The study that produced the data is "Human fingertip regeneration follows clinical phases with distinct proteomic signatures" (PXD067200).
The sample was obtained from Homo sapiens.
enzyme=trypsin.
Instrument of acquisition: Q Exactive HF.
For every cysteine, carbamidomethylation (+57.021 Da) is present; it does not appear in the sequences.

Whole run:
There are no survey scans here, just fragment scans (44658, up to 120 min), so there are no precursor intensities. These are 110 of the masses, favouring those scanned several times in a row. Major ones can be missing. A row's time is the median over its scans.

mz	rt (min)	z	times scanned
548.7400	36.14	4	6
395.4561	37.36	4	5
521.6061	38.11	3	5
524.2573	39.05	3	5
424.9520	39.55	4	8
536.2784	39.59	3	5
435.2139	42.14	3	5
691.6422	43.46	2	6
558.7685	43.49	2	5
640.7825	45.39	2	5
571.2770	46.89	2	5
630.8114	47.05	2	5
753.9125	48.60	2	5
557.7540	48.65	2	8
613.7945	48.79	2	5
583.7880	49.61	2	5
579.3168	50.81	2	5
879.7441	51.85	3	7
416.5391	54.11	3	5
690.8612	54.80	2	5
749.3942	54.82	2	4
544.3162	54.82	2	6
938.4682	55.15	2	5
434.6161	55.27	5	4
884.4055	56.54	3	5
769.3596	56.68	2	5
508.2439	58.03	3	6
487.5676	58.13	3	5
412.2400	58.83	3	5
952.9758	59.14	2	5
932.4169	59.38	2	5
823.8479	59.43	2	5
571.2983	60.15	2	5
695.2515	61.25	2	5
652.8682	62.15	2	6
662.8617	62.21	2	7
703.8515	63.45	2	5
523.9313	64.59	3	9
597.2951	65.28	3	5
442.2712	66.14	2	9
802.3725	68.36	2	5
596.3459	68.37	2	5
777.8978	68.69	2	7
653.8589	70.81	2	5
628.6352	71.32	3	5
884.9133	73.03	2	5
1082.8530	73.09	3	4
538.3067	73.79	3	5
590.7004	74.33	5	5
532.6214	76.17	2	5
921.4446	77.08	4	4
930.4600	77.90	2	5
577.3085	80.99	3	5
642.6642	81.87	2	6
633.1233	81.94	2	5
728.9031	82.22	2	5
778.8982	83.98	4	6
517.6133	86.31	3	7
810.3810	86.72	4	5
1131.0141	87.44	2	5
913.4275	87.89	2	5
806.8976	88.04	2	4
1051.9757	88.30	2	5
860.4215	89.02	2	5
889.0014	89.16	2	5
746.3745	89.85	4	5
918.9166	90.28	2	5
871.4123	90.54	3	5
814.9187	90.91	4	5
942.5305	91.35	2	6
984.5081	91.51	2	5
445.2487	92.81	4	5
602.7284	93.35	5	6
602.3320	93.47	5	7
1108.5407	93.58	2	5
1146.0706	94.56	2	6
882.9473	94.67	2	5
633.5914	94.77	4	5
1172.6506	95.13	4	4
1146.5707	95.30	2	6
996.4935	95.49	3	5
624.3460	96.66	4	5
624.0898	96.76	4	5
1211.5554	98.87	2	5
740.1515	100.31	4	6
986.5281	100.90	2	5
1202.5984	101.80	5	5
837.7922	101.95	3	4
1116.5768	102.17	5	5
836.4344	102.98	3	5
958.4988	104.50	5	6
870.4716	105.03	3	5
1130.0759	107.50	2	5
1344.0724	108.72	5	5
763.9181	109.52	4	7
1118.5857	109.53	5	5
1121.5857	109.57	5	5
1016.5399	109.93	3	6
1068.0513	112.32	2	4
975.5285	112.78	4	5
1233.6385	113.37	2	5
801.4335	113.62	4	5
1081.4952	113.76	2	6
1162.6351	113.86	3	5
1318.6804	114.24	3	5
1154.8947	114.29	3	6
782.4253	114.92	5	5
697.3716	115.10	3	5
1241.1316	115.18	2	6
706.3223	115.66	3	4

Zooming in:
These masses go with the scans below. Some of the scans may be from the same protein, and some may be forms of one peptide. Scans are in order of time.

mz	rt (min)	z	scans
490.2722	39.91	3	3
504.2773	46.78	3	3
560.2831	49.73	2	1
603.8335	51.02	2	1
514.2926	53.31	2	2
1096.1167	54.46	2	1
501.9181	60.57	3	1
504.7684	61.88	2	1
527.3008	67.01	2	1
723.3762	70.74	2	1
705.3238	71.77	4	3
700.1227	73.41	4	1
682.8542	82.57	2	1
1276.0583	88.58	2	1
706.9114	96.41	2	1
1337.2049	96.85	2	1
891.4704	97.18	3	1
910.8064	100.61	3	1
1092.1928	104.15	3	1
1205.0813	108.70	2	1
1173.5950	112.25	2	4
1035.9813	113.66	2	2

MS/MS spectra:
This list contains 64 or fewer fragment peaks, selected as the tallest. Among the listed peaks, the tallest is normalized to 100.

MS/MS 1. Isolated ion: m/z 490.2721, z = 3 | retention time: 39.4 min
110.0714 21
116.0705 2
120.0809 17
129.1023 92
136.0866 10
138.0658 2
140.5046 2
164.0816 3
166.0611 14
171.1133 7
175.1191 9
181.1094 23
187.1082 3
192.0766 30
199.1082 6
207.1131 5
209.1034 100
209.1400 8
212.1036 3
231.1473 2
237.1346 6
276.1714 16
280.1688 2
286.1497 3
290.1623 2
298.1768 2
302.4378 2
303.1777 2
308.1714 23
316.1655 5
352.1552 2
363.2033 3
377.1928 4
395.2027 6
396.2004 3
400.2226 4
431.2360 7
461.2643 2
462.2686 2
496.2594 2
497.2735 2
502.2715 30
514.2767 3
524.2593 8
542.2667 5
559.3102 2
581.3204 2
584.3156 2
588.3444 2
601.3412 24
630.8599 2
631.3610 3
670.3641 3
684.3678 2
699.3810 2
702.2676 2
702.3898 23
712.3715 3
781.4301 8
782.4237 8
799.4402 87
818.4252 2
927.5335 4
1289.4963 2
Interpretation: AHVSFKPTVAQQR [99%]
From: Inter-alpha-trypsin inhibitor heavy chain H2 (ITIH2, P19823)
Assigned peaks:
110.0714 21 imm. H
116.0705 2 none
120.0809 17 imm. F
129.1023 92 none
136.0866 10 none
138.0658 2 none
140.5046 2 none
164.0816 3 none
166.0611 14 none
171.1133 7 internal VA
175.1191 9 y1+
181.1094 23 a2+
187.1082 3 internal VS
192.0766 30 none
199.1082 6 internal PT
207.1131 5 none
209.1034 100 b2+
209.1400 8 internal HV-CO
212.1036 3 none
231.1473 2 none
237.1346 6 internal HV
276.1714 16 internal FK
280.1688 2 none
286.1497 3 y2-NH3+
290.1623 2 b3-H2O+
298.1768 2 internal PTV
302.4378 2 none
303.1777 2 y2+
308.1714 23 b3+
316.1655 5 none
352.1552 2 none
363.2033 3 internal SFK
377.1928 4 b4-H2O+
395.2027 6 b4+
396.2004 3 none
400.2226 4 y7++
431.2360 7 y3+
461.2643 2 none
462.2686 2 internal VSFK
496.2594 2 none
497.2735 2 internal PTVAQ
502.2715 30 y4+
514.2767 3 a5+
524.2593 8 b5-H2O+
542.2667 5 b5+
559.3102 2 none
581.3204 2 y10++
584.3156 2 y5-NH3+
588.3444 2 none
601.3412 24 y5+
630.8599 2 y11++
631.3610 3 y11++ isotope
670.3641 3 b6+
684.3678 2 y6-H2O+
699.3810 2 y12++
702.2676 2 none
702.3898 23 y6+
712.3715 3 none
781.4301 8 y7-H2O+
782.4237 8 y7-NH3+
799.4402 87 y7+
818.4252 2 none
927.5335 4 y8+
1289.4963 2 none

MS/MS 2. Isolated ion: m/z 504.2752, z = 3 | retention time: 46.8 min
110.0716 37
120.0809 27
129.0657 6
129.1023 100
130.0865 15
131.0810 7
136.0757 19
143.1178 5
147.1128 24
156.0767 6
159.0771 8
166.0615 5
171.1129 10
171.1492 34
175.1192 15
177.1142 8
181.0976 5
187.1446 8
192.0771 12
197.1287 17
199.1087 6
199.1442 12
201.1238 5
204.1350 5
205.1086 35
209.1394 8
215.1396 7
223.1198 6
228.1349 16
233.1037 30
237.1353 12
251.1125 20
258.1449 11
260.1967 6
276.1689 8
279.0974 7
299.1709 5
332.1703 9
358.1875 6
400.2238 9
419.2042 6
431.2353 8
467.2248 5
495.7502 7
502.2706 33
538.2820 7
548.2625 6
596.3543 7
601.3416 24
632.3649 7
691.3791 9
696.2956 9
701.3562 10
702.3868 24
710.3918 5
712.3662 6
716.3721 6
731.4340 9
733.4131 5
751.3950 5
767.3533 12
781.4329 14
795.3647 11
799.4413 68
Compared with scan 1, this peptide measures about 42.01 Da heavier. The peaks in common include that scan's y1+, y3+, y4+, y5+, y6+, y7+ and y7++. Shifted by that mass: scan 1's b2+ to 251.1125.
Interpretation: (+42.01)-AHVSFKPTVAQQR [85%]
From: Inter-alpha-trypsin inhibitor heavy chain H2 (ITIH2, P19823)
Assigned peaks:
110.0716 37 imm. H
120.0809 27 imm. F
129.0657 6 none
129.1023 100 none
130.0865 15 none
131.0810 7 none
136.0757 19 none
143.1178 5 none
147.1128 24 none
156.0767 6 none
159.0771 8 none
166.0615 5 none
171.1129 10 none
171.1492 34 none
175.1192 15 y1+
177.1142 8 none
181.0976 5 none
187.1446 8 none
192.0771 12 none
197.1287 17 none
199.1087 6 none
199.1442 12 none
201.1238 5 none
204.1350 5 none
205.1086 35 none
209.1394 8 none
215.1396 7 none
223.1198 6 a2+
228.1349 16 none
233.1037 30 b2-H2O+
237.1353 12 none
251.1125 20 b2+
258.1449 11 none
260.1967 6 none
276.1689 8 none
279.0974 7 none
299.1709 5 internal VAQ
332.1703 9 b3-H2O+
358.1875 6 none
400.2238 9 y7++
419.2042 6 b4-H2O+
431.2353 8 y3+
467.2248 5 none
495.7502 7 none
502.2706 33 y4+
538.2820 7 none
548.2625 6 none
596.3543 7 none
601.3416 24 y5+
632.3649 7 none
691.3791 9 none
696.2956 9 none
701.3562 10 none
702.3868 24 y6+
710.3918 5 none
712.3662 6 none
716.3721 6 none
731.4340 9 none
733.4131 5 none
751.3950 5 none
767.3533 12 none
781.4329 14 y7-H2O+
795.3647 11 none
799.4413 68 y7+

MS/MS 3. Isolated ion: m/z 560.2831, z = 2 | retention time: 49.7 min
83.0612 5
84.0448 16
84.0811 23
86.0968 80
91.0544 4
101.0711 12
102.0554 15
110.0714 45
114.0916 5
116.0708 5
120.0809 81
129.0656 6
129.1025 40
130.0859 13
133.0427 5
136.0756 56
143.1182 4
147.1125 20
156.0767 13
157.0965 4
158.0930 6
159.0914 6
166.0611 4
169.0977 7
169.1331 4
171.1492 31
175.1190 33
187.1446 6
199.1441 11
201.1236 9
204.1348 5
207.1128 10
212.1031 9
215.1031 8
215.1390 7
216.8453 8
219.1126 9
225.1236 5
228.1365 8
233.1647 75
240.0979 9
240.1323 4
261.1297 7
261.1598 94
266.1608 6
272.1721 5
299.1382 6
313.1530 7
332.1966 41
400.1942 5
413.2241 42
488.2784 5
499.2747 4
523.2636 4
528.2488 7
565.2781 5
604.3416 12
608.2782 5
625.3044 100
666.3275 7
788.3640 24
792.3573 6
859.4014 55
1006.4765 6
Interpretation: LFAYPDTHR [99%]
From: Catalase (CAT, P04040)
Assigned peaks:
83.0612 5 none
84.0448 16 none
84.0811 23 none
86.0968 80 imm. L/I
91.0544 4 none
101.0711 12 none
102.0554 15 none
110.0714 45 imm. H
114.0916 5 none
116.0708 5 none
120.0809 81 imm. F
129.0656 6 none
129.1025 40 none
130.0859 13 none
133.0427 5 none
136.0756 56 imm. Y
143.1182 4 none
147.1125 20 none
156.0767 13 none
157.0965 4 none
158.0930 6 y1-NH3+
159.0914 6 none
166.0611 4 none
169.0977 7 none
169.1331 4 none
171.1492 31 none
175.1190 33 y1+
187.1446 6 none
199.1441 11 none
201.1236 9 none
204.1348 5 none
207.1128 10 none
212.1031 9 none
215.1031 8 none
215.1390 7 none
216.8453 8 none
219.1126 9 internal FA
225.1236 5 none
228.1365 8 none
233.1647 75 a2+
240.0979 9 none
240.1323 4 none
261.1297 7 none
261.1598 94 b2+
266.1608 6 none
272.1721 5 none
299.1382 6 none
313.1530 7 y5++
332.1966 41 b3+
400.1942 5 none
413.2241 42 y3+
488.2784 5 none
499.2747 4 none
523.2636 4 none
528.2488 7 y4+
565.2781 5 none
604.3416 12 none
608.2782 5 y5-NH3+
625.3044 100 y5+
666.3275 7 none
788.3640 24 y6+
792.3573 6 none
859.4014 55 y7+
1006.4765 6 y8+

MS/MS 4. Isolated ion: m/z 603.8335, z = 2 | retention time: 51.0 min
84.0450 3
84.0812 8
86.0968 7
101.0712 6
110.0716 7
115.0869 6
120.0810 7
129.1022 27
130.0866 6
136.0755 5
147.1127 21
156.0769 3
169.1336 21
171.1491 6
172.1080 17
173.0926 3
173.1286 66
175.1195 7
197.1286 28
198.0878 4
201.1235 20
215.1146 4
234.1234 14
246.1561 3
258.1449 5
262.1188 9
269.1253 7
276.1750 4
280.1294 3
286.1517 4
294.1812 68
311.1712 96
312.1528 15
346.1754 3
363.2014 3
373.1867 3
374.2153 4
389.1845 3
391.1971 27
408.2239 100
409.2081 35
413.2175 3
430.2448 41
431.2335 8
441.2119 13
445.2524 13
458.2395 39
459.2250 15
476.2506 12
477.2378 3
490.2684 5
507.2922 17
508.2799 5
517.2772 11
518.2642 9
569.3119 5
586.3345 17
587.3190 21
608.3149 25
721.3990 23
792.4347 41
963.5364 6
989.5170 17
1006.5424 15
Interpretation: TVGR(+0.98)ALYAQAR [90%]
From: Inter-alpha-trypsin inhibitor heavy chain H2 (ITIH2, P19823)
Assigned peaks:
84.0450 3 imm. Q-NH3
84.0812 8 none
86.0968 7 imm. L/I
101.0712 6 imm. Q
110.0716 7 none
115.0869 6 none
120.0810 7 none
129.1022 27 none
130.0866 6 none
136.0755 5 imm. Y
147.1127 21 none
156.0769 3 none
169.1336 21 none
171.1491 6 none
172.1080 17 none
173.0926 3 none
173.1286 66 a2+
175.1195 7 y1+
197.1286 28 none
198.0878 4 none
201.1235 20 b2+
215.1146 4 none
234.1234 14 none
246.1561 3 y2+
258.1449 5 b3+
262.1188 9 none
269.1253 7 none
276.1750 4 none
280.1294 3 none
286.1517 4 internal GR(+0.98)A
294.1812 68 none
311.1712 96 none
312.1528 15 none
346.1754 3 none
363.2014 3 none
373.1867 3 none
374.2153 4 y3+
389.1845 3 none
391.1971 27 none
408.2239 100 b8-H2O++
409.2081 35 none
413.2175 3 none
430.2448 41 none
431.2335 8 none
441.2119 13 none
445.2524 13 y4+
458.2395 39 none
459.2250 15 none
476.2506 12 internal LYAQ
477.2378 3 none
490.2684 5 none
507.2922 17 none
508.2799 5 none
517.2772 11 none
518.2642 9 none
569.3119 5 none
586.3345 17 none
587.3190 21 none
608.3149 25 y5+
721.3990 23 y6+
792.4347 41 y7+
963.5364 6 none
989.5170 17 y9-NH3+
1006.5424 15 y9+

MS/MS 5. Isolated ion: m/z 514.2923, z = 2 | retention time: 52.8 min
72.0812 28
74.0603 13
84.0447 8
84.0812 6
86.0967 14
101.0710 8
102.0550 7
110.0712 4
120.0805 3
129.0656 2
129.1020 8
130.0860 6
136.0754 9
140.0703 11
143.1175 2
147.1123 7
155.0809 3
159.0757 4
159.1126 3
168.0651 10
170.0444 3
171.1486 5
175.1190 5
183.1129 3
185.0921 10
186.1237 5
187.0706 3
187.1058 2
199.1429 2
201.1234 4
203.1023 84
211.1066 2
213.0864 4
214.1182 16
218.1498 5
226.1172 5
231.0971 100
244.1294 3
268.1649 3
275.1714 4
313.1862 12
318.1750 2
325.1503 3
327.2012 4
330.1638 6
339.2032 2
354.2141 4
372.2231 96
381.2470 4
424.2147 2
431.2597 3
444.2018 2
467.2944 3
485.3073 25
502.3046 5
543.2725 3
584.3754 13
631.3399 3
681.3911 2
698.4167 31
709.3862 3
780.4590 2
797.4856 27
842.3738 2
Interpretation: TEVNVLPGAK [99%]
From: Inter-alpha-trypsin inhibitor heavy chain H2 (ITIH2, P19823)
Assigned peaks:
72.0812 28 imm. V
74.0603 13 a1+
84.0447 8 imm. E-H2O
84.0812 6 imm. K-NH3
86.0967 14 imm. L/I
101.0710 8 internal GA-CO
102.0550 7 imm. E
110.0712 4 none
120.0805 3 none
129.0656 2 internal GA
129.1020 8 y1-H2O+
130.0860 6 y1-NH3+
136.0754 9 none
140.0703 11 none
143.1175 2 none
147.1123 7 y1+
155.0809 3 internal PG
159.0757 4 none
159.1126 3 none
168.0651 10 none
170.0444 3 none
171.1486 5 none
175.1190 5 none
183.1129 3 none
185.0921 10 none
186.1237 5 internal VN-CO
187.0706 3 none
187.1058 2 none
199.1429 2 none
201.1234 4 y2-NH3+
203.1023 84 a2+
211.1066 2 none
213.0864 4 b2-H2O+
214.1182 16 internal VN
218.1498 5 y2+
226.1172 5 internal PGA
231.0971 100 b2+
244.1294 3 none
268.1649 3 internal LPG
275.1714 4 y3+
313.1862 12 internal VNV
318.1750 2 none
325.1503 3 none
327.2012 4 internal NVL
330.1638 6 b3+
339.2032 2 internal LPGA
354.2141 4 y4-H2O+
372.2231 96 y4+
381.2470 4 none
424.2147 2 none
431.2597 3 none
444.2018 2 none
467.2944 3 none
485.3073 25 y5+
502.3046 5 none
543.2725 3 b5+
584.3754 13 y6+
631.3399 3 none
681.3911 2 y7-NH3+
698.4167 31 y7+
709.3862 3 none
780.4590 2 y8-NH3+
797.4856 27 y8+
842.3738 2 none

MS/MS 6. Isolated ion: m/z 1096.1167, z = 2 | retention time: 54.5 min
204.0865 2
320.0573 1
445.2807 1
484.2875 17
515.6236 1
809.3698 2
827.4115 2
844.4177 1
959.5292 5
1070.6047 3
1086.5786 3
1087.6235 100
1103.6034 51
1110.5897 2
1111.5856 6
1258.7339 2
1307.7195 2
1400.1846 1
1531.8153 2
Interpretation: none found

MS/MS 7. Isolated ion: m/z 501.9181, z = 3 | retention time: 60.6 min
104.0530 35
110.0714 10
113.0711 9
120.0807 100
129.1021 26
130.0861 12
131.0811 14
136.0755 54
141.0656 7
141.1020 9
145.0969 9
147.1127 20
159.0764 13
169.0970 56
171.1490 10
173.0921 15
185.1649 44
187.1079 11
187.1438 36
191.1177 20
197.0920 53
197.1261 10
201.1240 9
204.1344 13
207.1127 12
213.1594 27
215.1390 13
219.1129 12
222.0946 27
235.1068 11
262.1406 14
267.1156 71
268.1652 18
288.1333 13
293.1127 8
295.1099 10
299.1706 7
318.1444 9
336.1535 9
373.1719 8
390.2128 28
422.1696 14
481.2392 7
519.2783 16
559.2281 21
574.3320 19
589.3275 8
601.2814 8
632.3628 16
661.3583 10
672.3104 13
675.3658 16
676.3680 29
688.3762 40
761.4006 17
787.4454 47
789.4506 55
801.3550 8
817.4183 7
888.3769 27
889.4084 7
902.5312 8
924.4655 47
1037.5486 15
Interpretation: MYATIYELKEDK [99%]
From: Neutrophil gelatinase-associated lipocalin (LCN2, P80188)
Assigned peaks:
104.0530 35 imm. M
110.0714 10 none
113.0711 9 none
120.0807 100 none
129.1021 26 y1-H2O+
130.0861 12 y1-NH3+
131.0811 14 none
136.0755 54 imm. Y
141.0656 7 none
141.1020 9 none
145.0969 9 none
147.1127 20 y1+
159.0764 13 none
169.0970 56 none
171.1490 10 none
173.0921 15 none
185.1649 44 none
187.1079 11 none
187.1438 36 none
191.1177 20 none
197.0920 53 none
197.1261 10 none
201.1240 9 none
204.1344 13 none
207.1127 12 none
213.1594 27 none
215.1390 13 none
219.1129 12 none
222.0946 27 none
235.1068 11 none
262.1406 14 y2+
267.1156 71 a2+
268.1652 18 none
288.1333 13 none
293.1127 8 none
295.1099 10 b2+
299.1706 7 none
318.1444 9 internal YAT-H2O
336.1535 9 internal YAT
373.1719 8 y3-H2O+
390.2128 28 none
422.1696 14 none
481.2392 7 none
519.2783 16 y4+
559.2281 21 none
574.3320 19 none
589.3275 8 none
601.2814 8 none
632.3628 16 y5+
661.3583 10 none
672.3104 13 none
675.3658 16 none
676.3680 29 none
688.3762 40 none
761.4006 17 y6+
787.4454 47 none
789.4506 55 none
801.3550 8 none
817.4183 7 none
888.3769 27 none
889.4084 7 none
902.5312 8 none
924.4655 47 y7+
1037.5486 15 y8+

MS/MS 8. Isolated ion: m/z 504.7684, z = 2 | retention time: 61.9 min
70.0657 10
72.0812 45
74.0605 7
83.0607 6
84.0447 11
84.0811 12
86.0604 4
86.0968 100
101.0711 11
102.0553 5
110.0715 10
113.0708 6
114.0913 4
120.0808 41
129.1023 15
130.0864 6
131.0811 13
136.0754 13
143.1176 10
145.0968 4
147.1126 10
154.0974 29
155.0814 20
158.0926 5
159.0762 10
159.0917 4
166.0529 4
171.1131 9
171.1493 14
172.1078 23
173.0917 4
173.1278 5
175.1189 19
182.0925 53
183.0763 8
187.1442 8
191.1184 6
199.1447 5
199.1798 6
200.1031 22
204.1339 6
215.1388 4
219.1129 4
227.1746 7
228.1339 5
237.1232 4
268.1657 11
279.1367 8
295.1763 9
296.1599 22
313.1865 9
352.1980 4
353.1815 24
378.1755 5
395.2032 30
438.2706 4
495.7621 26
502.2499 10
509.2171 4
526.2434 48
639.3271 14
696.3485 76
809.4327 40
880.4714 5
Interpretation: QAIGLMGYR [99%]
From: Grancalcin (GCA, P28676)
Assigned peaks:
70.0657 10 none
72.0812 45 none
74.0605 7 none
83.0607 6 none
84.0447 11 imm. Q-NH3
84.0811 12 none
86.0604 4 none
86.0968 100 imm. L/I
101.0711 11 a1+
102.0553 5 none
110.0715 10 none
113.0708 6 none
114.0913 4 none
120.0808 41 none
129.1023 15 none
130.0864 6 none
131.0811 13 none
136.0754 13 imm. Y
143.1176 10 internal IG-CO
145.0968 4 none
147.1126 10 none
154.0974 29 none
155.0814 20 none
158.0926 5 y1-NH3+
159.0762 10 none
159.0917 4 none
166.0529 4 none
171.1131 9 internal IG
171.1493 14 none
172.1078 23 a2+
173.0917 4 none
173.1278 5 none
175.1189 19 y1+
182.0925 53 b2-H2O+
183.0763 8 b2-NH3+
187.1442 8 none
191.1184 6 none
199.1447 5 none
199.1798 6 none
200.1031 22 b2+
204.1339 6 none
215.1388 4 none
219.1129 4 none
227.1746 7 none
228.1339 5 none
237.1232 4 none
268.1657 11 none
279.1367 8 none
295.1763 9 b3-H2O+
296.1599 22 b3-NH3+
313.1865 9 b3+
352.1980 4 b4-H2O+
353.1815 24 b4-NH3+
378.1755 5 y3-NH3+
395.2032 30 y3+
438.2706 4 none
495.7621 26 precursor-H2O++
502.2499 10 none
509.2171 4 y4-NH3+
526.2434 48 y4+
639.3271 14 y5+
696.3485 76 y6+
809.4327 40 y7+
880.4714 5 y8+

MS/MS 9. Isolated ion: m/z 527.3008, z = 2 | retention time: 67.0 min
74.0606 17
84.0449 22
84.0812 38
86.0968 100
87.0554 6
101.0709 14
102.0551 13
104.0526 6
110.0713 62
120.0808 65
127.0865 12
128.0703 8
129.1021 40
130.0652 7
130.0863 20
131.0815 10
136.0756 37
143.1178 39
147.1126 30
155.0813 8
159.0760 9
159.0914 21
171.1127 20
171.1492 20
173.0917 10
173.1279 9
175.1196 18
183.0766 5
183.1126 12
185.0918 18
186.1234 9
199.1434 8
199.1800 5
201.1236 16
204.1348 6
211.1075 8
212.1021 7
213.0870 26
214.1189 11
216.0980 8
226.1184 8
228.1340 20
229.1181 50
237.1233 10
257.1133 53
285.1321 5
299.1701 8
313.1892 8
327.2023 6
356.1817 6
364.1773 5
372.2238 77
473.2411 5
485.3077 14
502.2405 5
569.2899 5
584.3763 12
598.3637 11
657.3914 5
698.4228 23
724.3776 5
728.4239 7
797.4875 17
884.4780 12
Against scan 5, this peptide measures about 26.02 Da heavier. The peaks in common include scan 5's y1+, y4+, y5+, y6+, y7+ and y8+. Moved by the same mass: that scan's b2+ to 257.1133, b3+ to 356.1817, b5+ to 569.2899.
Interpretation: (+26.02)-TEVNVLPGAK [80%]
From: Inter-alpha-trypsin inhibitor heavy chain H2 (ITIH2, P19823), if the peptide is right
Assigned peaks:
74.0606 17 imm. T
84.0449 22 imm. E-H2O
84.0812 38 imm. K-NH3
86.0968 100 imm. L/I
87.0554 6 imm. N
101.0709 14 none
102.0551 13 imm. E
104.0526 6 none
110.0713 62 none
120.0808 65 none
127.0865 12 none
128.0703 8 b1+
129.1021 40 y1-H2O+
130.0652 7 none
130.0863 20 y1-NH3+
131.0815 10 none
136.0756 37 none
143.1178 39 none
147.1126 30 y1+
155.0813 8 none
159.0760 9 none
159.0914 21 none
171.1127 20 none
171.1492 20 none
173.0917 10 none
173.1279 9 none
175.1196 18 none
183.0766 5 none
183.1126 12 none
185.0918 18 none
186.1234 9 none
199.1434 8 none
199.1800 5 none
201.1236 16 y2-NH3+
204.1348 6 none
211.1075 8 none
212.1021 7 none
213.0870 26 none
214.1189 11 none
216.0980 8 none
226.1184 8 internal PGA
228.1340 20 none
229.1181 50 a2+
237.1233 10 none
257.1133 53 b2+
285.1321 5 none
299.1701 8 none
313.1892 8 internal VNV
327.2023 6 internal NVL
356.1817 6 b3+
364.1773 5 none
372.2238 77 y4+
473.2411 5 none
485.3077 14 y5+
502.2405 5 none
569.2899 5 b5+
584.3763 12 y6+
598.3637 11 none
657.3914 5 none
698.4228 23 y7+
724.3776 5 none
728.4239 7 none
797.4875 17 y8+
884.4780 12 none

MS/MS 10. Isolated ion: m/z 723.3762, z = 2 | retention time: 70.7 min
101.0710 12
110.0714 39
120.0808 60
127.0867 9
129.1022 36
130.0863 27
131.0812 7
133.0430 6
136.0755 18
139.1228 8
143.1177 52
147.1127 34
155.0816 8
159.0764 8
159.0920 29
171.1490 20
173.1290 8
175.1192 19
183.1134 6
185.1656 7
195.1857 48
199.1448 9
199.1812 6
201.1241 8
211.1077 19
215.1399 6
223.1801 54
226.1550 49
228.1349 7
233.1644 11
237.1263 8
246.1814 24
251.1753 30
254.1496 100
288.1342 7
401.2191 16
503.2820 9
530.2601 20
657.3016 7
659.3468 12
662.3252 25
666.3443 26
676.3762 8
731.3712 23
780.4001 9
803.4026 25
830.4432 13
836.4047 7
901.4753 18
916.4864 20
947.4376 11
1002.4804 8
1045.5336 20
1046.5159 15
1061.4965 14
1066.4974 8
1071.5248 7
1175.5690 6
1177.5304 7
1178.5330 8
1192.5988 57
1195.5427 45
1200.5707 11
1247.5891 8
Interpretation: (+26.02)-VQFELHYQEVK [80%]
From: Inter-alpha-trypsin inhibitor heavy chain H2 (ITIH2, P19823), if the peptide is right
Assigned peaks:
101.0710 12 imm. Q
110.0714 39 imm. H
120.0808 60 imm. F
127.0867 9 none
129.1022 36 y1-H2O+
130.0863 27 y1-NH3+
131.0812 7 none
133.0430 6 none
136.0755 18 imm. Y
139.1228 8 none
143.1177 52 none
147.1127 34 y1+
155.0816 8 none
159.0764 8 none
159.0920 29 none
171.1490 20 none
173.1290 8 none
175.1192 19 none
183.1134 6 none
185.1656 7 none
195.1857 48 none
199.1448 9 none
199.1812 6 none
201.1241 8 none
211.1077 19 none
215.1399 6 none
223.1801 54 none
226.1550 49 a2+
228.1349 7 none
233.1644 11 none
237.1263 8 b2-NH3+
246.1814 24 y2+
251.1753 30 none
254.1496 100 b2+
288.1342 7 none
401.2191 16 b3+
503.2820 9 y4+
530.2601 20 b4+
657.3016 7 none
659.3468 12 none
662.3252 25 none
666.3443 26 y5+
676.3762 8 none
731.3712 23 none
780.4001 9 b6+
803.4026 25 y6+
830.4432 13 none
836.4047 7 none
901.4753 18 none
916.4864 20 y7+
947.4376 11 none
1002.4804 8 none
1045.5336 20 y8+
1046.5159 15 none
1061.4965 14 none
1066.4974 8 none
1071.5248 7 b8+
1175.5690 6 y9-NH3+
1177.5304 7 none
1178.5330 8 none
1192.5988 57 y9+
1195.5427 45 none
1200.5707 11 b9+
1247.5891 8 none

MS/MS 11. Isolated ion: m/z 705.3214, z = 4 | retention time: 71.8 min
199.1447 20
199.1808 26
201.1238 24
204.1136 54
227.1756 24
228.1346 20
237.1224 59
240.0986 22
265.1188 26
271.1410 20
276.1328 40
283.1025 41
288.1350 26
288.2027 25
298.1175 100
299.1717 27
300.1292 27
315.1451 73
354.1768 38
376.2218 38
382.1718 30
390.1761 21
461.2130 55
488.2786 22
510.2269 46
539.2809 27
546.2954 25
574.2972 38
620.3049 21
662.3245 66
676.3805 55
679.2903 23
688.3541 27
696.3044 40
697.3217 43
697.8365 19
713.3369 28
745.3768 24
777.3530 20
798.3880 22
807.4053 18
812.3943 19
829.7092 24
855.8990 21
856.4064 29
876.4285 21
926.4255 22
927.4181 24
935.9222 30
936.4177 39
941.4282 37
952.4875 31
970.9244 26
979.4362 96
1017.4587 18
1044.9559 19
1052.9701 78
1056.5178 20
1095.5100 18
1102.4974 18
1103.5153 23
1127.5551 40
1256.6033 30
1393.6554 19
Interpretation: WQEGNVFSCSVMHEALH(+15.99)NHYTQK [20%]; else WQEGNVFSCSVMHEALHNH(+15.99)YTQK [20%]
From: Immunoglobulin heavy constant gamma 4 (IGHG4, P01861), if the peptide is right
Assigned peaks (first sequence):
199.1447 20 none
199.1808 26 none
201.1238 24 none
204.1136 54 none
227.1756 24 none
228.1346 20 none
237.1224 59 none
240.0986 22 none
265.1188 26 none
271.1410 20 internal GNV
276.1328 40 none
283.1025 41 none
288.1350 26 none
288.2027 25 none
298.1175 100 b2-NH3+
299.1717 27 none
300.1292 27 none
315.1451 73 b2+
354.1768 38 none
376.2218 38 y3+
382.1718 30 none
390.1761 21 none
461.2130 55 none
488.2786 22 none
510.2269 46 none
539.2809 27 y4+
546.2954 25 none
574.2972 38 none
620.3049 21 none
662.3245 66 none
676.3805 55 none
679.2903 23 none
688.3541 27 none
696.3044 40 b6-H2O+
697.3217 43 y11++
697.8365 19 none
713.3369 28 none
745.3768 24 none
777.3530 20 none
798.3880 22 none
807.4053 18 none
812.3943 19 y13++
829.7092 24 none
855.8990 21 y14++
856.4064 29 y14++ isotope
876.4285 21 none
926.4255 22 y7-NH3+
927.4181 24 y15-NH3++
935.9222 30 y15++
936.4177 39 y15++ isotope
941.4282 37 none
952.4875 31 none
970.9244 26 y16-NH3++
979.4362 96 y16++
1017.4587 18 none
1044.9559 19 none
1052.9701 78 y17++
1056.5178 20 y8+
1095.5100 18 none
1102.4974 18 y18++
1103.5153 23 none
1127.5551 40 y9+
1256.6033 30 y10+
1393.6554 19 y11+

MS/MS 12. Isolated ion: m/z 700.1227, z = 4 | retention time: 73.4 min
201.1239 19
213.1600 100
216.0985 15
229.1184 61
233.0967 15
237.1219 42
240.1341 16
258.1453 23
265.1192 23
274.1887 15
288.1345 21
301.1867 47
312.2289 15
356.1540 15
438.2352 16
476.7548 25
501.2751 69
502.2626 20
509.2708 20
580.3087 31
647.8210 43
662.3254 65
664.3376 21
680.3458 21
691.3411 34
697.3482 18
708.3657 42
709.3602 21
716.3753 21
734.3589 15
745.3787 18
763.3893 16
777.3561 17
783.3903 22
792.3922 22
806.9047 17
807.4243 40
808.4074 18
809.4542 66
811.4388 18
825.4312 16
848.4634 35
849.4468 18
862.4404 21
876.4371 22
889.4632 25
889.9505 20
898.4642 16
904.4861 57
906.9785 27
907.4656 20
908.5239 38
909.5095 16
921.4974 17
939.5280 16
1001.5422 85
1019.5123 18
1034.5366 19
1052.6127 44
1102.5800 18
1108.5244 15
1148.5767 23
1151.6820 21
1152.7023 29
Interpretation: VTITCRASQSISSWLAWYQQKPGK selected as M+2 [60%]
From: Immunoglobulin kappa variable 1-5 (IGKV1-5, P01602), if the peptide is right
Assigned peaks:
201.1239 19 b2+
213.1600 100 none
216.0985 15 none
229.1184 61 none
233.0967 15 none
237.1219 42 none
240.1341 16 none
258.1453 23 none
265.1192 23 none
274.1887 15 none
288.1345 21 none
301.1867 47 y3+
312.2289 15 none
356.1540 15 none
438.2352 16 none
476.7548 25 none
501.2751 69 none
502.2626 20 none
509.2708 20 b9++
580.3087 31 none
647.8210 43 none
662.3254 65 none
664.3376 21 none
680.3458 21 none
691.3411 34 none
697.3482 18 none
708.3657 42 none
709.3602 21 none
716.3753 21 none
734.3589 15 none
745.3787 18 none
763.3893 16 none
777.3561 17 none
783.3903 22 none
792.3922 22 none
806.9047 17 none
807.4243 40 none
808.4074 18 none
809.4542 66 none
811.4388 18 none
825.4312 16 none
848.4634 35 y7+
849.4468 18 none
862.4404 21 none
876.4371 22 none
889.4632 25 b8+
889.9505 20 y15++
898.4642 16 none
904.4861 57 none
906.9785 27 none
907.4656 20 none
908.5239 38 none
909.5095 16 none
921.4974 17 none
939.5280 16 none
1001.5422 85 none
1019.5123 18 none
1034.5366 19 y8+
1052.6127 44 none
1102.5800 18 y19-NH3++
1108.5244 15 none
1148.5767 23 none
1151.6820 21 none
1152.7023 29 none

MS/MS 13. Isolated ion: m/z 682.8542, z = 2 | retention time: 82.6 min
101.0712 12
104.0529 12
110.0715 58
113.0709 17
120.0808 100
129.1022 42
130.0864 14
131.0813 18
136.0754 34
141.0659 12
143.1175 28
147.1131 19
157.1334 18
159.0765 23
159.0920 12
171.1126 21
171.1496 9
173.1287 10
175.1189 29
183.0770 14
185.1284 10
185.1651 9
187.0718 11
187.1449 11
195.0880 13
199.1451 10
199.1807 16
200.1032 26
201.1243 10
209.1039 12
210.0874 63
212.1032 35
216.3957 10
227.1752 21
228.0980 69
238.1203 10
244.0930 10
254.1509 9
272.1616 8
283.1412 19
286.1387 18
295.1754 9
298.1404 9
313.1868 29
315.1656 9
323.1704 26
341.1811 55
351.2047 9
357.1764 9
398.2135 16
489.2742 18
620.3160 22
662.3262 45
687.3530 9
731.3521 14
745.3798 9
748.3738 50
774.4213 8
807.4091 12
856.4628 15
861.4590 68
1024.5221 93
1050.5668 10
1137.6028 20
Interpretation: (+26.02)-NSLYLQMNSLR [85%]
From: Immunoglobulin heavy variable 3-7 (IGHV3-7, P01780) (or a close relative)
Assigned peaks:
101.0712 12 imm. Q
104.0529 12 imm. M
110.0715 58 none
113.0709 17 a1+
120.0808 100 none
129.1022 42 none
130.0864 14 none
131.0813 18 none
136.0754 34 imm. Y
141.0659 12 b1+
143.1175 28 none
147.1131 19 none
157.1334 18 none
159.0765 23 none
159.0920 12 none
171.1126 21 none
171.1496 9 none
173.1287 10 internal SL-CO
175.1189 29 y1+
183.0770 14 none
185.1284 10 none
185.1651 9 none
187.0718 11 none
187.1449 11 none
195.0880 13 none
199.1451 10 none
199.1807 16 none
200.1032 26 a2+
201.1243 10 internal SL
209.1039 12 none
210.0874 63 b2-H2O+
212.1032 35 none
216.3957 10 none
227.1752 21 none
228.0980 69 b2+
238.1203 10 none
244.0930 10 none
254.1509 9 none
272.1616 8 none
283.1412 19 none
286.1387 18 none
295.1754 9 none
298.1404 9 none
313.1868 29 a3+
315.1656 9 internal NSL
323.1704 26 b3-H2O+
341.1811 55 b3+
351.2047 9 none
357.1764 9 none
398.2135 16 none
489.2742 18 y4+
620.3160 22 y5+
662.3262 45 none
687.3530 9 none
731.3521 14 y6-NH3+
745.3798 9 b6+
748.3738 50 y6+
774.4213 8 none
807.4091 12 none
856.4628 15 none
861.4590 68 y7+
1024.5221 93 y8+
1050.5668 10 none
1137.6028 20 y9+

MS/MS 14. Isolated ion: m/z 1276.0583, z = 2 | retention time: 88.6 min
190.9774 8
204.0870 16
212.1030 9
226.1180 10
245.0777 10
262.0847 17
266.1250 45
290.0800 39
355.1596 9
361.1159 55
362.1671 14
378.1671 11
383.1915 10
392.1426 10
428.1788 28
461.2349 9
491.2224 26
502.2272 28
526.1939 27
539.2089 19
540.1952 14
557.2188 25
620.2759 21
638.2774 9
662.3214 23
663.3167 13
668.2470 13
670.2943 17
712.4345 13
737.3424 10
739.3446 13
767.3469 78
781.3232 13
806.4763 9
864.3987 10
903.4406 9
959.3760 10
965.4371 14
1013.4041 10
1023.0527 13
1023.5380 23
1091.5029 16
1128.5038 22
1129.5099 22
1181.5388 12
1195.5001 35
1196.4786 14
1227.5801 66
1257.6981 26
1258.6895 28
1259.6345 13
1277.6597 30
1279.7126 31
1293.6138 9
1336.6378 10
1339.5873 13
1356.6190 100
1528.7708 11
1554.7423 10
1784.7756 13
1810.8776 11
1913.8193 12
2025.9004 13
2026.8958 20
Interpretation: HQPQEFPTYVEPTNDEICEAF [99%]
From: Vitamin D-binding protein (GC, P02774)
Assigned peaks:
190.9774 8 none
204.0870 16 none
212.1030 9 none
226.1180 10 none
245.0777 10 none
262.0847 17 none
266.1250 45 b2+
290.0800 39 none
355.1596 9 internal PQE
361.1159 55 internal CEA
362.1671 14 none
378.1671 11 none
383.1915 10 none
392.1426 10 none
428.1788 28 internal PTND
461.2349 9 none
491.2224 26 none
502.2272 28 internal PQEF
526.1939 27 y4+
539.2089 19 none
540.1952 14 none
557.2188 25 internal PTNDE
620.2759 21 b5+
638.2774 9 none
662.3214 23 none
663.3167 13 none
668.2470 13 none
670.2943 17 b11-NH3++
712.4345 13 none
737.3424 10 none
739.3446 13 none
767.3469 78 b6+
781.3232 13 none
806.4763 9 none
864.3987 10 b7+
903.4406 9 none
959.3760 10 none
965.4371 14 b8+
1013.4041 10 none
1023.0527 13 none
1023.5380 23 none
1091.5029 16 none
1128.5038 22 b9+
1129.5099 22 b9+ isotope
1181.5388 12 none
1195.5001 35 y10+
1196.4786 14 none
1227.5801 66 b10+
1257.6981 26 none
1258.6895 28 none
1259.6345 13 none
1277.6597 30 none
1279.7126 31 none
1293.6138 9 none
1336.6378 10 none
1339.5873 13 b11-NH3+
1356.6190 100 b11+
1528.7708 11 none
1554.7423 10 b13+
1784.7756 13 y15+
1810.8776 11 none
1913.8193 12 y16-H2O+
2025.9004 13 b17+
2026.8958 20 b17+ isotope

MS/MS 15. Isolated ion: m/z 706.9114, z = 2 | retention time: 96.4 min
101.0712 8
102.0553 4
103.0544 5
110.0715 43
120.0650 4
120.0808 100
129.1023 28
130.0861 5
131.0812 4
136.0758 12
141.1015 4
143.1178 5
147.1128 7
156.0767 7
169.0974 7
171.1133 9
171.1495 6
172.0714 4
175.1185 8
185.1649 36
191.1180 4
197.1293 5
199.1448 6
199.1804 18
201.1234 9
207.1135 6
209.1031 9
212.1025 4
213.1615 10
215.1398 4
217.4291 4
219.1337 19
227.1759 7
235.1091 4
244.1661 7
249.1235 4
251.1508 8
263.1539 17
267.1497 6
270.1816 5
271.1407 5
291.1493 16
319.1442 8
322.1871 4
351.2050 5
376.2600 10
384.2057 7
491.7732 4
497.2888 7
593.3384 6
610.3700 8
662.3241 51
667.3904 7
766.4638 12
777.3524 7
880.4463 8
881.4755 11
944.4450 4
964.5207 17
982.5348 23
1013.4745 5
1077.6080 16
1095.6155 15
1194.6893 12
Interpretation: VFHLLGVDTLVVT [99%]
From: Purine nucleoside phosphorylase (PNP, P00491)
Assigned peaks:
101.0712 8 none
102.0553 4 y1-H2O+
103.0544 5 none
110.0715 43 imm. H
120.0650 4 y1+
120.0808 100 imm. F
129.1023 28 none
130.0861 5 none
131.0812 4 none
136.0758 12 none
141.1015 4 none
143.1178 5 internal LG-CO
147.1128 7 none
156.0767 7 none
169.0974 7 none
171.1133 9 internal LG
171.1495 6 internal VV-CO
172.0714 4 none
175.1185 8 none
185.1649 36 internal LV-CO
191.1180 4 none
197.1293 5 internal TL-H2O
199.1448 6 internal VV
199.1804 18 internal LL-CO
201.1234 9 y2-H2O+
207.1135 6 none
209.1031 9 none
212.1025 4 none
213.1615 10 internal LV
215.1398 4 internal TL
217.4291 4 none
219.1337 19 y2+
227.1759 7 internal LL
235.1091 4 none
244.1661 7 none
249.1235 4 none
251.1508 8 internal HL
263.1539 17 none
267.1497 6 none
270.1816 5 internal LGV
271.1407 5 none
291.1493 16 none
319.1442 8 none
322.1871 4 none
351.2050 5 none
376.2600 10 none
384.2057 7 b3+
491.7732 4 b9++
497.2888 7 b4+
593.3384 6 none
610.3700 8 b5+
662.3241 51 none
667.3904 7 b6+
766.4638 12 b7+
777.3524 7 none
880.4463 8 none
881.4755 11 b8+
944.4450 4 none
964.5207 17 b9-H2O+
982.5348 23 b9+
1013.4745 5 none
1077.6080 16 b10-H2O+
1095.6155 15 b10+
1194.6893 12 b11+

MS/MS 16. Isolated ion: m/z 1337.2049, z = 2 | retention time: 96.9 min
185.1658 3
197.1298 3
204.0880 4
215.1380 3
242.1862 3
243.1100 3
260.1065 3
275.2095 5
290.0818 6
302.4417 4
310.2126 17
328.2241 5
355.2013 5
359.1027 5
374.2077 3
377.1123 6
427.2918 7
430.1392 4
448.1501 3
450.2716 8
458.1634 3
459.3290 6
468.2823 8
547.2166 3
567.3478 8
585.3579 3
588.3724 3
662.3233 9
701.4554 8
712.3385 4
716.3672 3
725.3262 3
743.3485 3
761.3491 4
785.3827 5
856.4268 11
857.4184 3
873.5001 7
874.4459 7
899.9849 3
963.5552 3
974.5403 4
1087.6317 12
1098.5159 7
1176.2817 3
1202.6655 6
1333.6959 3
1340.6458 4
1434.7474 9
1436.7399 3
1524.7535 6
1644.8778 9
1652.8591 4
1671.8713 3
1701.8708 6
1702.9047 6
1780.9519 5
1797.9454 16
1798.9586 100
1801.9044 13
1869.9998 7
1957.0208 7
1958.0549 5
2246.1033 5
Interpretation: LTLVCESAPGPITMDLTGDLEALKK selected as M+1 [99%]
From: Rho GDP-dissociation inhibitor 2 (ARHGDIB, P52566)
Assigned peaks:
185.1658 3 none
197.1298 3 b2-H2O+
204.0880 4 none
215.1380 3 b2+
242.1862 3 internal LK
243.1100 3 none
260.1065 3 internal VC
275.2095 5 y2+
290.0818 6 internal CE
302.4417 4 none
310.2126 17 b3-H2O+
328.2241 5 b3+
355.2013 5 none
359.1027 5 internal CES-H2O
374.2077 3 none
377.1123 6 internal CES
427.2918 7 b4+
430.1392 4 none
448.1501 3 internal CESA
450.2716 8 none
458.1634 3 none
459.3290 6 y4+
468.2823 8 none
547.2166 3 none
567.3478 8 none
585.3579 3 none
588.3724 3 y5+
662.3233 9 none
701.4554 8 y6+
712.3385 4 none
716.3672 3 b6+
725.3262 3 none
743.3485 3 none
761.3491 4 none
785.3827 5 b7-H2O+
856.4268 11 b8-H2O+
857.4184 3 none
873.5001 7 y8+
874.4459 7 b8+
899.9849 3 y17++
963.5552 3 none
974.5403 4 y9+
1087.6317 12 y10+
1098.5159 7 none
1176.2817 3 none
1202.6655 6 y11+
1333.6959 3 y12+
1340.6458 4 none
1434.7474 9 y13+
1436.7399 3 none
1524.7535 6 none
1644.8778 9 y15+
1652.8591 4 none
1671.8713 3 none
1701.8708 6 none
1702.9047 6 none
1780.9519 5 y17-H2O+
1797.9454 16 none
1798.9586 100 y17+
1801.9044 13 none
1869.9998 7 y18+
1957.0208 7 y19+
1958.0549 5 none
2246.1033 5 y21+

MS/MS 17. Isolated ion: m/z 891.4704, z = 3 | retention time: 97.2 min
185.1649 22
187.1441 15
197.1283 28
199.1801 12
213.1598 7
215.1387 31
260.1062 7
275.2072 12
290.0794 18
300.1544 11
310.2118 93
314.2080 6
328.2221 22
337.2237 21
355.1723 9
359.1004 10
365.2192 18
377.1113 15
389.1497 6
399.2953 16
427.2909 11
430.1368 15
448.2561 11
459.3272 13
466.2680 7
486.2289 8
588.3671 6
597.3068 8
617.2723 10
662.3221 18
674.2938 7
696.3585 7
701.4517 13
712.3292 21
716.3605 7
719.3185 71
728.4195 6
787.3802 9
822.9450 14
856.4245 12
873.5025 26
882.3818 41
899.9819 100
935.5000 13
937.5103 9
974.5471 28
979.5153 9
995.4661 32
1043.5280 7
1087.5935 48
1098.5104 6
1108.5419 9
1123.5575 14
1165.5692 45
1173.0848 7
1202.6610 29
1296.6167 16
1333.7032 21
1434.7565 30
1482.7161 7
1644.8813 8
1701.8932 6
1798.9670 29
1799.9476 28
Interpretation: LTLVCESAPGPITMDLTGDLEALKK [99%]
From: Rho GDP-dissociation inhibitor 2 (ARHGDIB, P52566)
Assigned peaks:
185.1649 22 internal LV-CO
187.1441 15 a2+
197.1283 28 b2-H2O+
199.1801 12 none
213.1598 7 internal LV
215.1387 31 b2+
260.1062 7 internal VC
275.2072 12 y2+
290.0794 18 internal CE
300.1544 11 none
310.2118 93 b3-H2O+
314.2080 6 internal TLV
328.2221 22 b3+
337.2237 21 none
355.1723 9 none
359.1004 10 internal CES-H2O
365.2192 18 internal PGPI
377.1113 15 internal CES
389.1497 6 internal VCE
399.2953 16 a4+
427.2909 11 b4+
430.1368 15 none
448.2561 11 none
459.3272 13 y4+
466.2680 7 internal PGPIT
486.2289 8 none
588.3671 6 y5+
597.3068 8 internal PGPITM
617.2723 10 none
662.3221 18 none
674.2938 7 none
696.3585 7 none
701.4517 13 y6+
712.3292 21 none
716.3605 7 b6+
719.3185 71 none
728.4195 6 none
787.3802 9 none
822.9450 14 y15++
856.4245 12 b8-H2O+
873.5025 26 y8+
882.3818 41 none
899.9819 100 y17++
935.5000 13 y18++
937.5103 9 none
974.5471 28 y9+
979.5153 9 none
995.4661 32 none
1043.5280 7 y20++
1087.5935 48 none
1098.5104 6 none
1108.5419 9 none
1123.5575 14 y21++
1165.5692 45 none
1173.0848 7 y22++
1202.6610 29 y11+
1296.6167 16 none
1333.7032 21 y12+
1434.7565 30 y13+
1482.7161 7 none
1644.8813 8 y15+
1701.8932 6 y16+
1798.9670 29 y17+
1799.9476 28 none

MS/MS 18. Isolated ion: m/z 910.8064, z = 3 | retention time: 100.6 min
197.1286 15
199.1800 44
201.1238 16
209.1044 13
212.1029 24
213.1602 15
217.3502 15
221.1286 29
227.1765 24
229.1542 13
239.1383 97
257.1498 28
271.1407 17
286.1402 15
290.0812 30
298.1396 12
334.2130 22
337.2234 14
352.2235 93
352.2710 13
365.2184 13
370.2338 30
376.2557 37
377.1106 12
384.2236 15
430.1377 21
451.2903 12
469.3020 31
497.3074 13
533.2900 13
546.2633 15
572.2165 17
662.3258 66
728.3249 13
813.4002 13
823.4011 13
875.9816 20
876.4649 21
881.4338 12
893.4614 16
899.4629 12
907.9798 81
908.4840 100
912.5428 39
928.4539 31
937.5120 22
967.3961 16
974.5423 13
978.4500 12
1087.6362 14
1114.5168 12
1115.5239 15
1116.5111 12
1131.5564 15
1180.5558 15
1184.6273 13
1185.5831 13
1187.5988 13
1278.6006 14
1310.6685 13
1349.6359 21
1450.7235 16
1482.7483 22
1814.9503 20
Interpretation: (+42.01)-LTLVCESAPGPITM(+15.99)DLTGDLEALKK [30%]
From: Rho GDP-dissociation inhibitor 2 (ARHGDIB, P52566), if the peptide is right
Assigned peaks:
197.1286 15 none
199.1800 44 none
201.1238 16 none
209.1044 13 none
212.1029 24 none
213.1602 15 none
217.3502 15 none
221.1286 29 none
227.1765 24 none
229.1542 13 a2+
239.1383 97 b2-H2O+
257.1498 28 b2+
271.1407 17 none
286.1402 15 internal GDL
290.0812 30 none
298.1396 12 none
334.2130 22 none
337.2234 14 none
352.2235 93 b3-H2O+
352.2710 13 none
365.2184 13 internal PGPI
370.2338 30 b3+
376.2557 37 none
377.1106 12 internal CES
384.2236 15 none
430.1377 21 none
451.2903 12 b4-H2O+
469.3020 31 b4+
497.3074 13 none
533.2900 13 none
546.2633 15 none
572.2165 17 none
662.3258 66 none
728.3249 13 none
813.4002 13 none
823.4011 13 none
875.9816 20 y17-CH4SO++
876.4649 21 none
881.4338 12 none
893.4614 16 none
899.4629 12 y17-NH3++
907.9798 81 y17++
908.4840 100 y17++ isotope
912.5428 39 none
928.4539 31 none
937.5120 22 none
967.3961 16 none
974.5423 13 y9+
978.4500 12 none
1087.6362 14 y10+
1114.5168 12 none
1115.5239 15 none
1116.5111 12 none
1131.5564 15 y21++
1180.5558 15 none
1184.6273 13 none
1185.5831 13 none
1187.5988 13 none
1278.6006 14 none
1310.6685 13 none
1349.6359 21 none
1450.7235 16 y13+
1482.7483 22 none
1814.9503 20 y17+

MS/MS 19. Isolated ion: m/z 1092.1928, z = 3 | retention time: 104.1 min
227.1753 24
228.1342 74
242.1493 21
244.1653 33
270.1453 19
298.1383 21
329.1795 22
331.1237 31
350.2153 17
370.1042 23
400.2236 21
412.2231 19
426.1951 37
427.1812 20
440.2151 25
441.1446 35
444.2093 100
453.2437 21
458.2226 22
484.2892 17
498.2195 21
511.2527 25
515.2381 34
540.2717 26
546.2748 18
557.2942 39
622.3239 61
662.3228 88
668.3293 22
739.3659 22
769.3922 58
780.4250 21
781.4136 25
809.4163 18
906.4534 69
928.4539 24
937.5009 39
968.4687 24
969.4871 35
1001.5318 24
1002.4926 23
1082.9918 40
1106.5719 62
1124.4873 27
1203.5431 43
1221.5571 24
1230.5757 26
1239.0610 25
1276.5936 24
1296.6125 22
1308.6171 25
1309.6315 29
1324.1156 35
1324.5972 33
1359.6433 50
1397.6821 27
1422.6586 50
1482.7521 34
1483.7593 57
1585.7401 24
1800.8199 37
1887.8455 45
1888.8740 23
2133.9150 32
Interpretation: no reliable match

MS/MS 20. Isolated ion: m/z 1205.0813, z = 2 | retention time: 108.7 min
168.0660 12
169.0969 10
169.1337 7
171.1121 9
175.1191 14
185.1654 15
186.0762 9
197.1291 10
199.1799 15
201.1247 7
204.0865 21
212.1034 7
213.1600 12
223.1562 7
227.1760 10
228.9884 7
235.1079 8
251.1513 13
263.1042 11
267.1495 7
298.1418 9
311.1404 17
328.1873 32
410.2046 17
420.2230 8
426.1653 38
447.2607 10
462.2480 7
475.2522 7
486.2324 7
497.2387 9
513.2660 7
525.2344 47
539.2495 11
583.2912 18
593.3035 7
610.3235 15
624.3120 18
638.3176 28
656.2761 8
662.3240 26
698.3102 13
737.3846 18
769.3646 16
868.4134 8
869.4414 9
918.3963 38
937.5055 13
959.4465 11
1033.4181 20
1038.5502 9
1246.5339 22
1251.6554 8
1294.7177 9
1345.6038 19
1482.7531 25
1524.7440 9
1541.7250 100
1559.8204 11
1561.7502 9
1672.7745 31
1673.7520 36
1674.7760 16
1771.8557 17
Interpretation: LVDFYVMPVVNVDGYDYSWK [99%]
From: Carboxypeptidase B2 (CPB2, Q96IY4)
Assigned peaks:
168.0660 12 none
169.0969 10 none
169.1337 7 internal PV-CO
171.1121 9 none
175.1191 14 none
185.1654 15 a2+
186.0762 9 none
197.1291 10 internal PV
199.1799 15 none
201.1247 7 none
204.0865 21 none
212.1034 7 none
213.1600 12 b2+
223.1562 7 none
227.1760 10 none
228.9884 7 none
235.1079 8 internal DF-CO
251.1513 13 none
263.1042 11 internal DF
267.1495 7 none
298.1418 9 none
311.1404 17 internal FY
328.1873 32 b3+
410.2046 17 internal FYV
420.2230 8 y3+
426.1653 38 internal DFY
447.2607 10 a4+
462.2480 7 none
475.2522 7 b4+
486.2324 7 none
497.2387 9 none
513.2660 7 none
525.2344 47 internal VDFY
539.2495 11 none
583.2912 18 y4+
593.3035 7 none
610.3235 15 a5+
624.3120 18 none
638.3176 28 b5+
656.2761 8 none
662.3240 26 none
698.3102 13 y5+
737.3846 18 b6+
769.3646 16 none
868.4134 8 b7+
869.4414 9 none
918.3963 38 y7+
937.5055 13 none
959.4465 11 y16-NH3++
1033.4181 20 y8+
1038.5502 9 none
1246.5339 22 y10+
1251.6554 8 none
1294.7177 9 none
1345.6038 19 y11+
1482.7531 25 none
1524.7440 9 none
1541.7250 100 y13+
1559.8204 11 none
1561.7502 9 none
1672.7745 31 y14+
1673.7520 36 none
1674.7760 16 none
1771.8557 17 y15+

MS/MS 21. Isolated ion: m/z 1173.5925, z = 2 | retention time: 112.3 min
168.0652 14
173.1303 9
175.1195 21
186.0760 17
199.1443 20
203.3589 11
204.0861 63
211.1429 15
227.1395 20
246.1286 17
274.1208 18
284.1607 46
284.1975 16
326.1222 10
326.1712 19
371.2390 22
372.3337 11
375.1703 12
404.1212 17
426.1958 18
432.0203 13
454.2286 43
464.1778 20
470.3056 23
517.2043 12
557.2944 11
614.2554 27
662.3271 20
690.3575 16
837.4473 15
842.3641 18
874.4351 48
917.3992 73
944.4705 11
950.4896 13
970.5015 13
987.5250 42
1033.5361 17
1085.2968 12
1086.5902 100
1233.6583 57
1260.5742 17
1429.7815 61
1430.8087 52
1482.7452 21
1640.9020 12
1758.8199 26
Interpretation: (+26.02)-SLGLPENHIVFPVPIDQCIDG [40%]
From: Neutrophil gelatinase-associated lipocalin (LCN2, P80188), if the peptide is right
Assigned peaks:
168.0652 14 none
173.1303 9 none
175.1195 21 none
186.0760 17 none
199.1443 20 a2+
203.3589 11 none
204.0861 63 none
211.1429 15 internal LP
227.1395 20 b2+
246.1286 17 internal CI-CO
274.1208 18 internal CI
284.1607 46 b3+
284.1975 16 internal LGL
326.1222 10 none
326.1712 19 internal PID
371.2390 22 none
372.3337 11 none
375.1703 12 none
404.1212 17 internal DQC
426.1958 18 none
432.0203 13 none
454.2286 43 internal LPEN
464.1778 20 y4+
470.3056 23 none
517.2043 12 internal IDQC
557.2944 11 none
614.2554 27 internal PIDQC
662.3271 20 none
690.3575 16 internal PENHIV
837.4473 15 none
842.3641 18 none
874.4351 48 b8+
917.3992 73 y8+
944.4705 11 none
950.4896 13 none
970.5015 13 b9-NH3+
987.5250 42 b9+
1033.5361 17 none
1085.2968 12 none
1086.5902 100 b10+
1233.6583 57 b11+
1260.5742 17 y11+
1429.7815 61 b13+
1430.8087 52 none
1482.7452 21 none
1640.9020 12 none
1758.8199 26 none

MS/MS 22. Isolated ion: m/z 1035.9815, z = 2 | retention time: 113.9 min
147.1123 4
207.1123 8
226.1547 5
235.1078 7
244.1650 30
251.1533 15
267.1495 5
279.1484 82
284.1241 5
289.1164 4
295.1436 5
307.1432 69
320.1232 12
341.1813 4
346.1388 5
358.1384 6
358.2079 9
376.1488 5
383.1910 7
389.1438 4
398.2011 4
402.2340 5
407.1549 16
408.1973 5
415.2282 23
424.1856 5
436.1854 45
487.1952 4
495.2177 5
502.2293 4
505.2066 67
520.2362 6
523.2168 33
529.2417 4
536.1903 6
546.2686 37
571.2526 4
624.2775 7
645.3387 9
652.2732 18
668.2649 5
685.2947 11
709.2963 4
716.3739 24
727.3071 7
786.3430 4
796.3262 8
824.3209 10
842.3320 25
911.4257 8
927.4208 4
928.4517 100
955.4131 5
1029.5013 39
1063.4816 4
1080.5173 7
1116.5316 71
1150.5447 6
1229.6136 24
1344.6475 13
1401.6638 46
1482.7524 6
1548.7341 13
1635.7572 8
Interpretation: no confident match

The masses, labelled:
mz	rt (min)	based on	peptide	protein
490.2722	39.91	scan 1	AHVSFKPTVAQQR	ITIH2
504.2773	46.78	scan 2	(+42.01)-AHVSFKPTVAQQR	ITIH2
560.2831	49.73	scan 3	LFAYPDTHR	CAT
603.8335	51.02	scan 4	TVGR(+0.98)ALYAQAR	ITIH2
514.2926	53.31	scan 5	TEVNVLPGAK	ITIH2
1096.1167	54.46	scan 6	unknown	-
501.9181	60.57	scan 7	MYATIYELKEDK	LCN2
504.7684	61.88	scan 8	QAIGLMGYR	GCA
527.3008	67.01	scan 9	(+26.02)-TEVNVLPGAK (uncertain)	ITIH2, if the peptide is right
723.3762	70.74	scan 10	(+26.02)-VQFELHYQEVK (uncertain)	ITIH2, if the peptide is right
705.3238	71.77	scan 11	WQEGNVFSCSVMHEALH(+15.99)NHYTQK (only a guess)	IGHG4, if the peptide is right
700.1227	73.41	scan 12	VTITCRASQSISSWLAWYQQKPGK selected as M+2 (uncertain)	IGKV1-5, if the peptide is right
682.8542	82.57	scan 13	(+26.02)-NSLYLQMNSLR	IGHV3-7 (or a close relative)
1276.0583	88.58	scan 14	HQPQEFPTYVEPTNDEICEAF	GC
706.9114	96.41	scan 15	VFHLLGVDTLVVT	PNP
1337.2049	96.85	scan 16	LTLVCESAPGPITMDLTGDLEALKK selected as M+1	ARHGDIB
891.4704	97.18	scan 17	LTLVCESAPGPITMDLTGDLEALKK	ARHGDIB
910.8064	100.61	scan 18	(+42.01)-LTLVCESAPGPITM(+15.99)DLTGDLEALKK (only a guess)	ARHGDIB, if the peptide is right
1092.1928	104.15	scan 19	unknown	-
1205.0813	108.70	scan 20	LVDFYVMPVVNVDGYDYSWK	CPB2
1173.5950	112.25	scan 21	(+26.02)-SLGLPENHIVFPVPIDQCIDG (only a guess)	LCN2, if the peptide is right
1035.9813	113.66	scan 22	unknown	-

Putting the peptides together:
- Scans 1, 2, 4 and 5: 3 peptides of Inter-alpha-trypsin inhibitor heavy chain H2 (ITIH2, P19823). These scans cover residues 136-146, 167-176 and 247-259 of its 946 residues. Scans 9 and 10 may belong here too.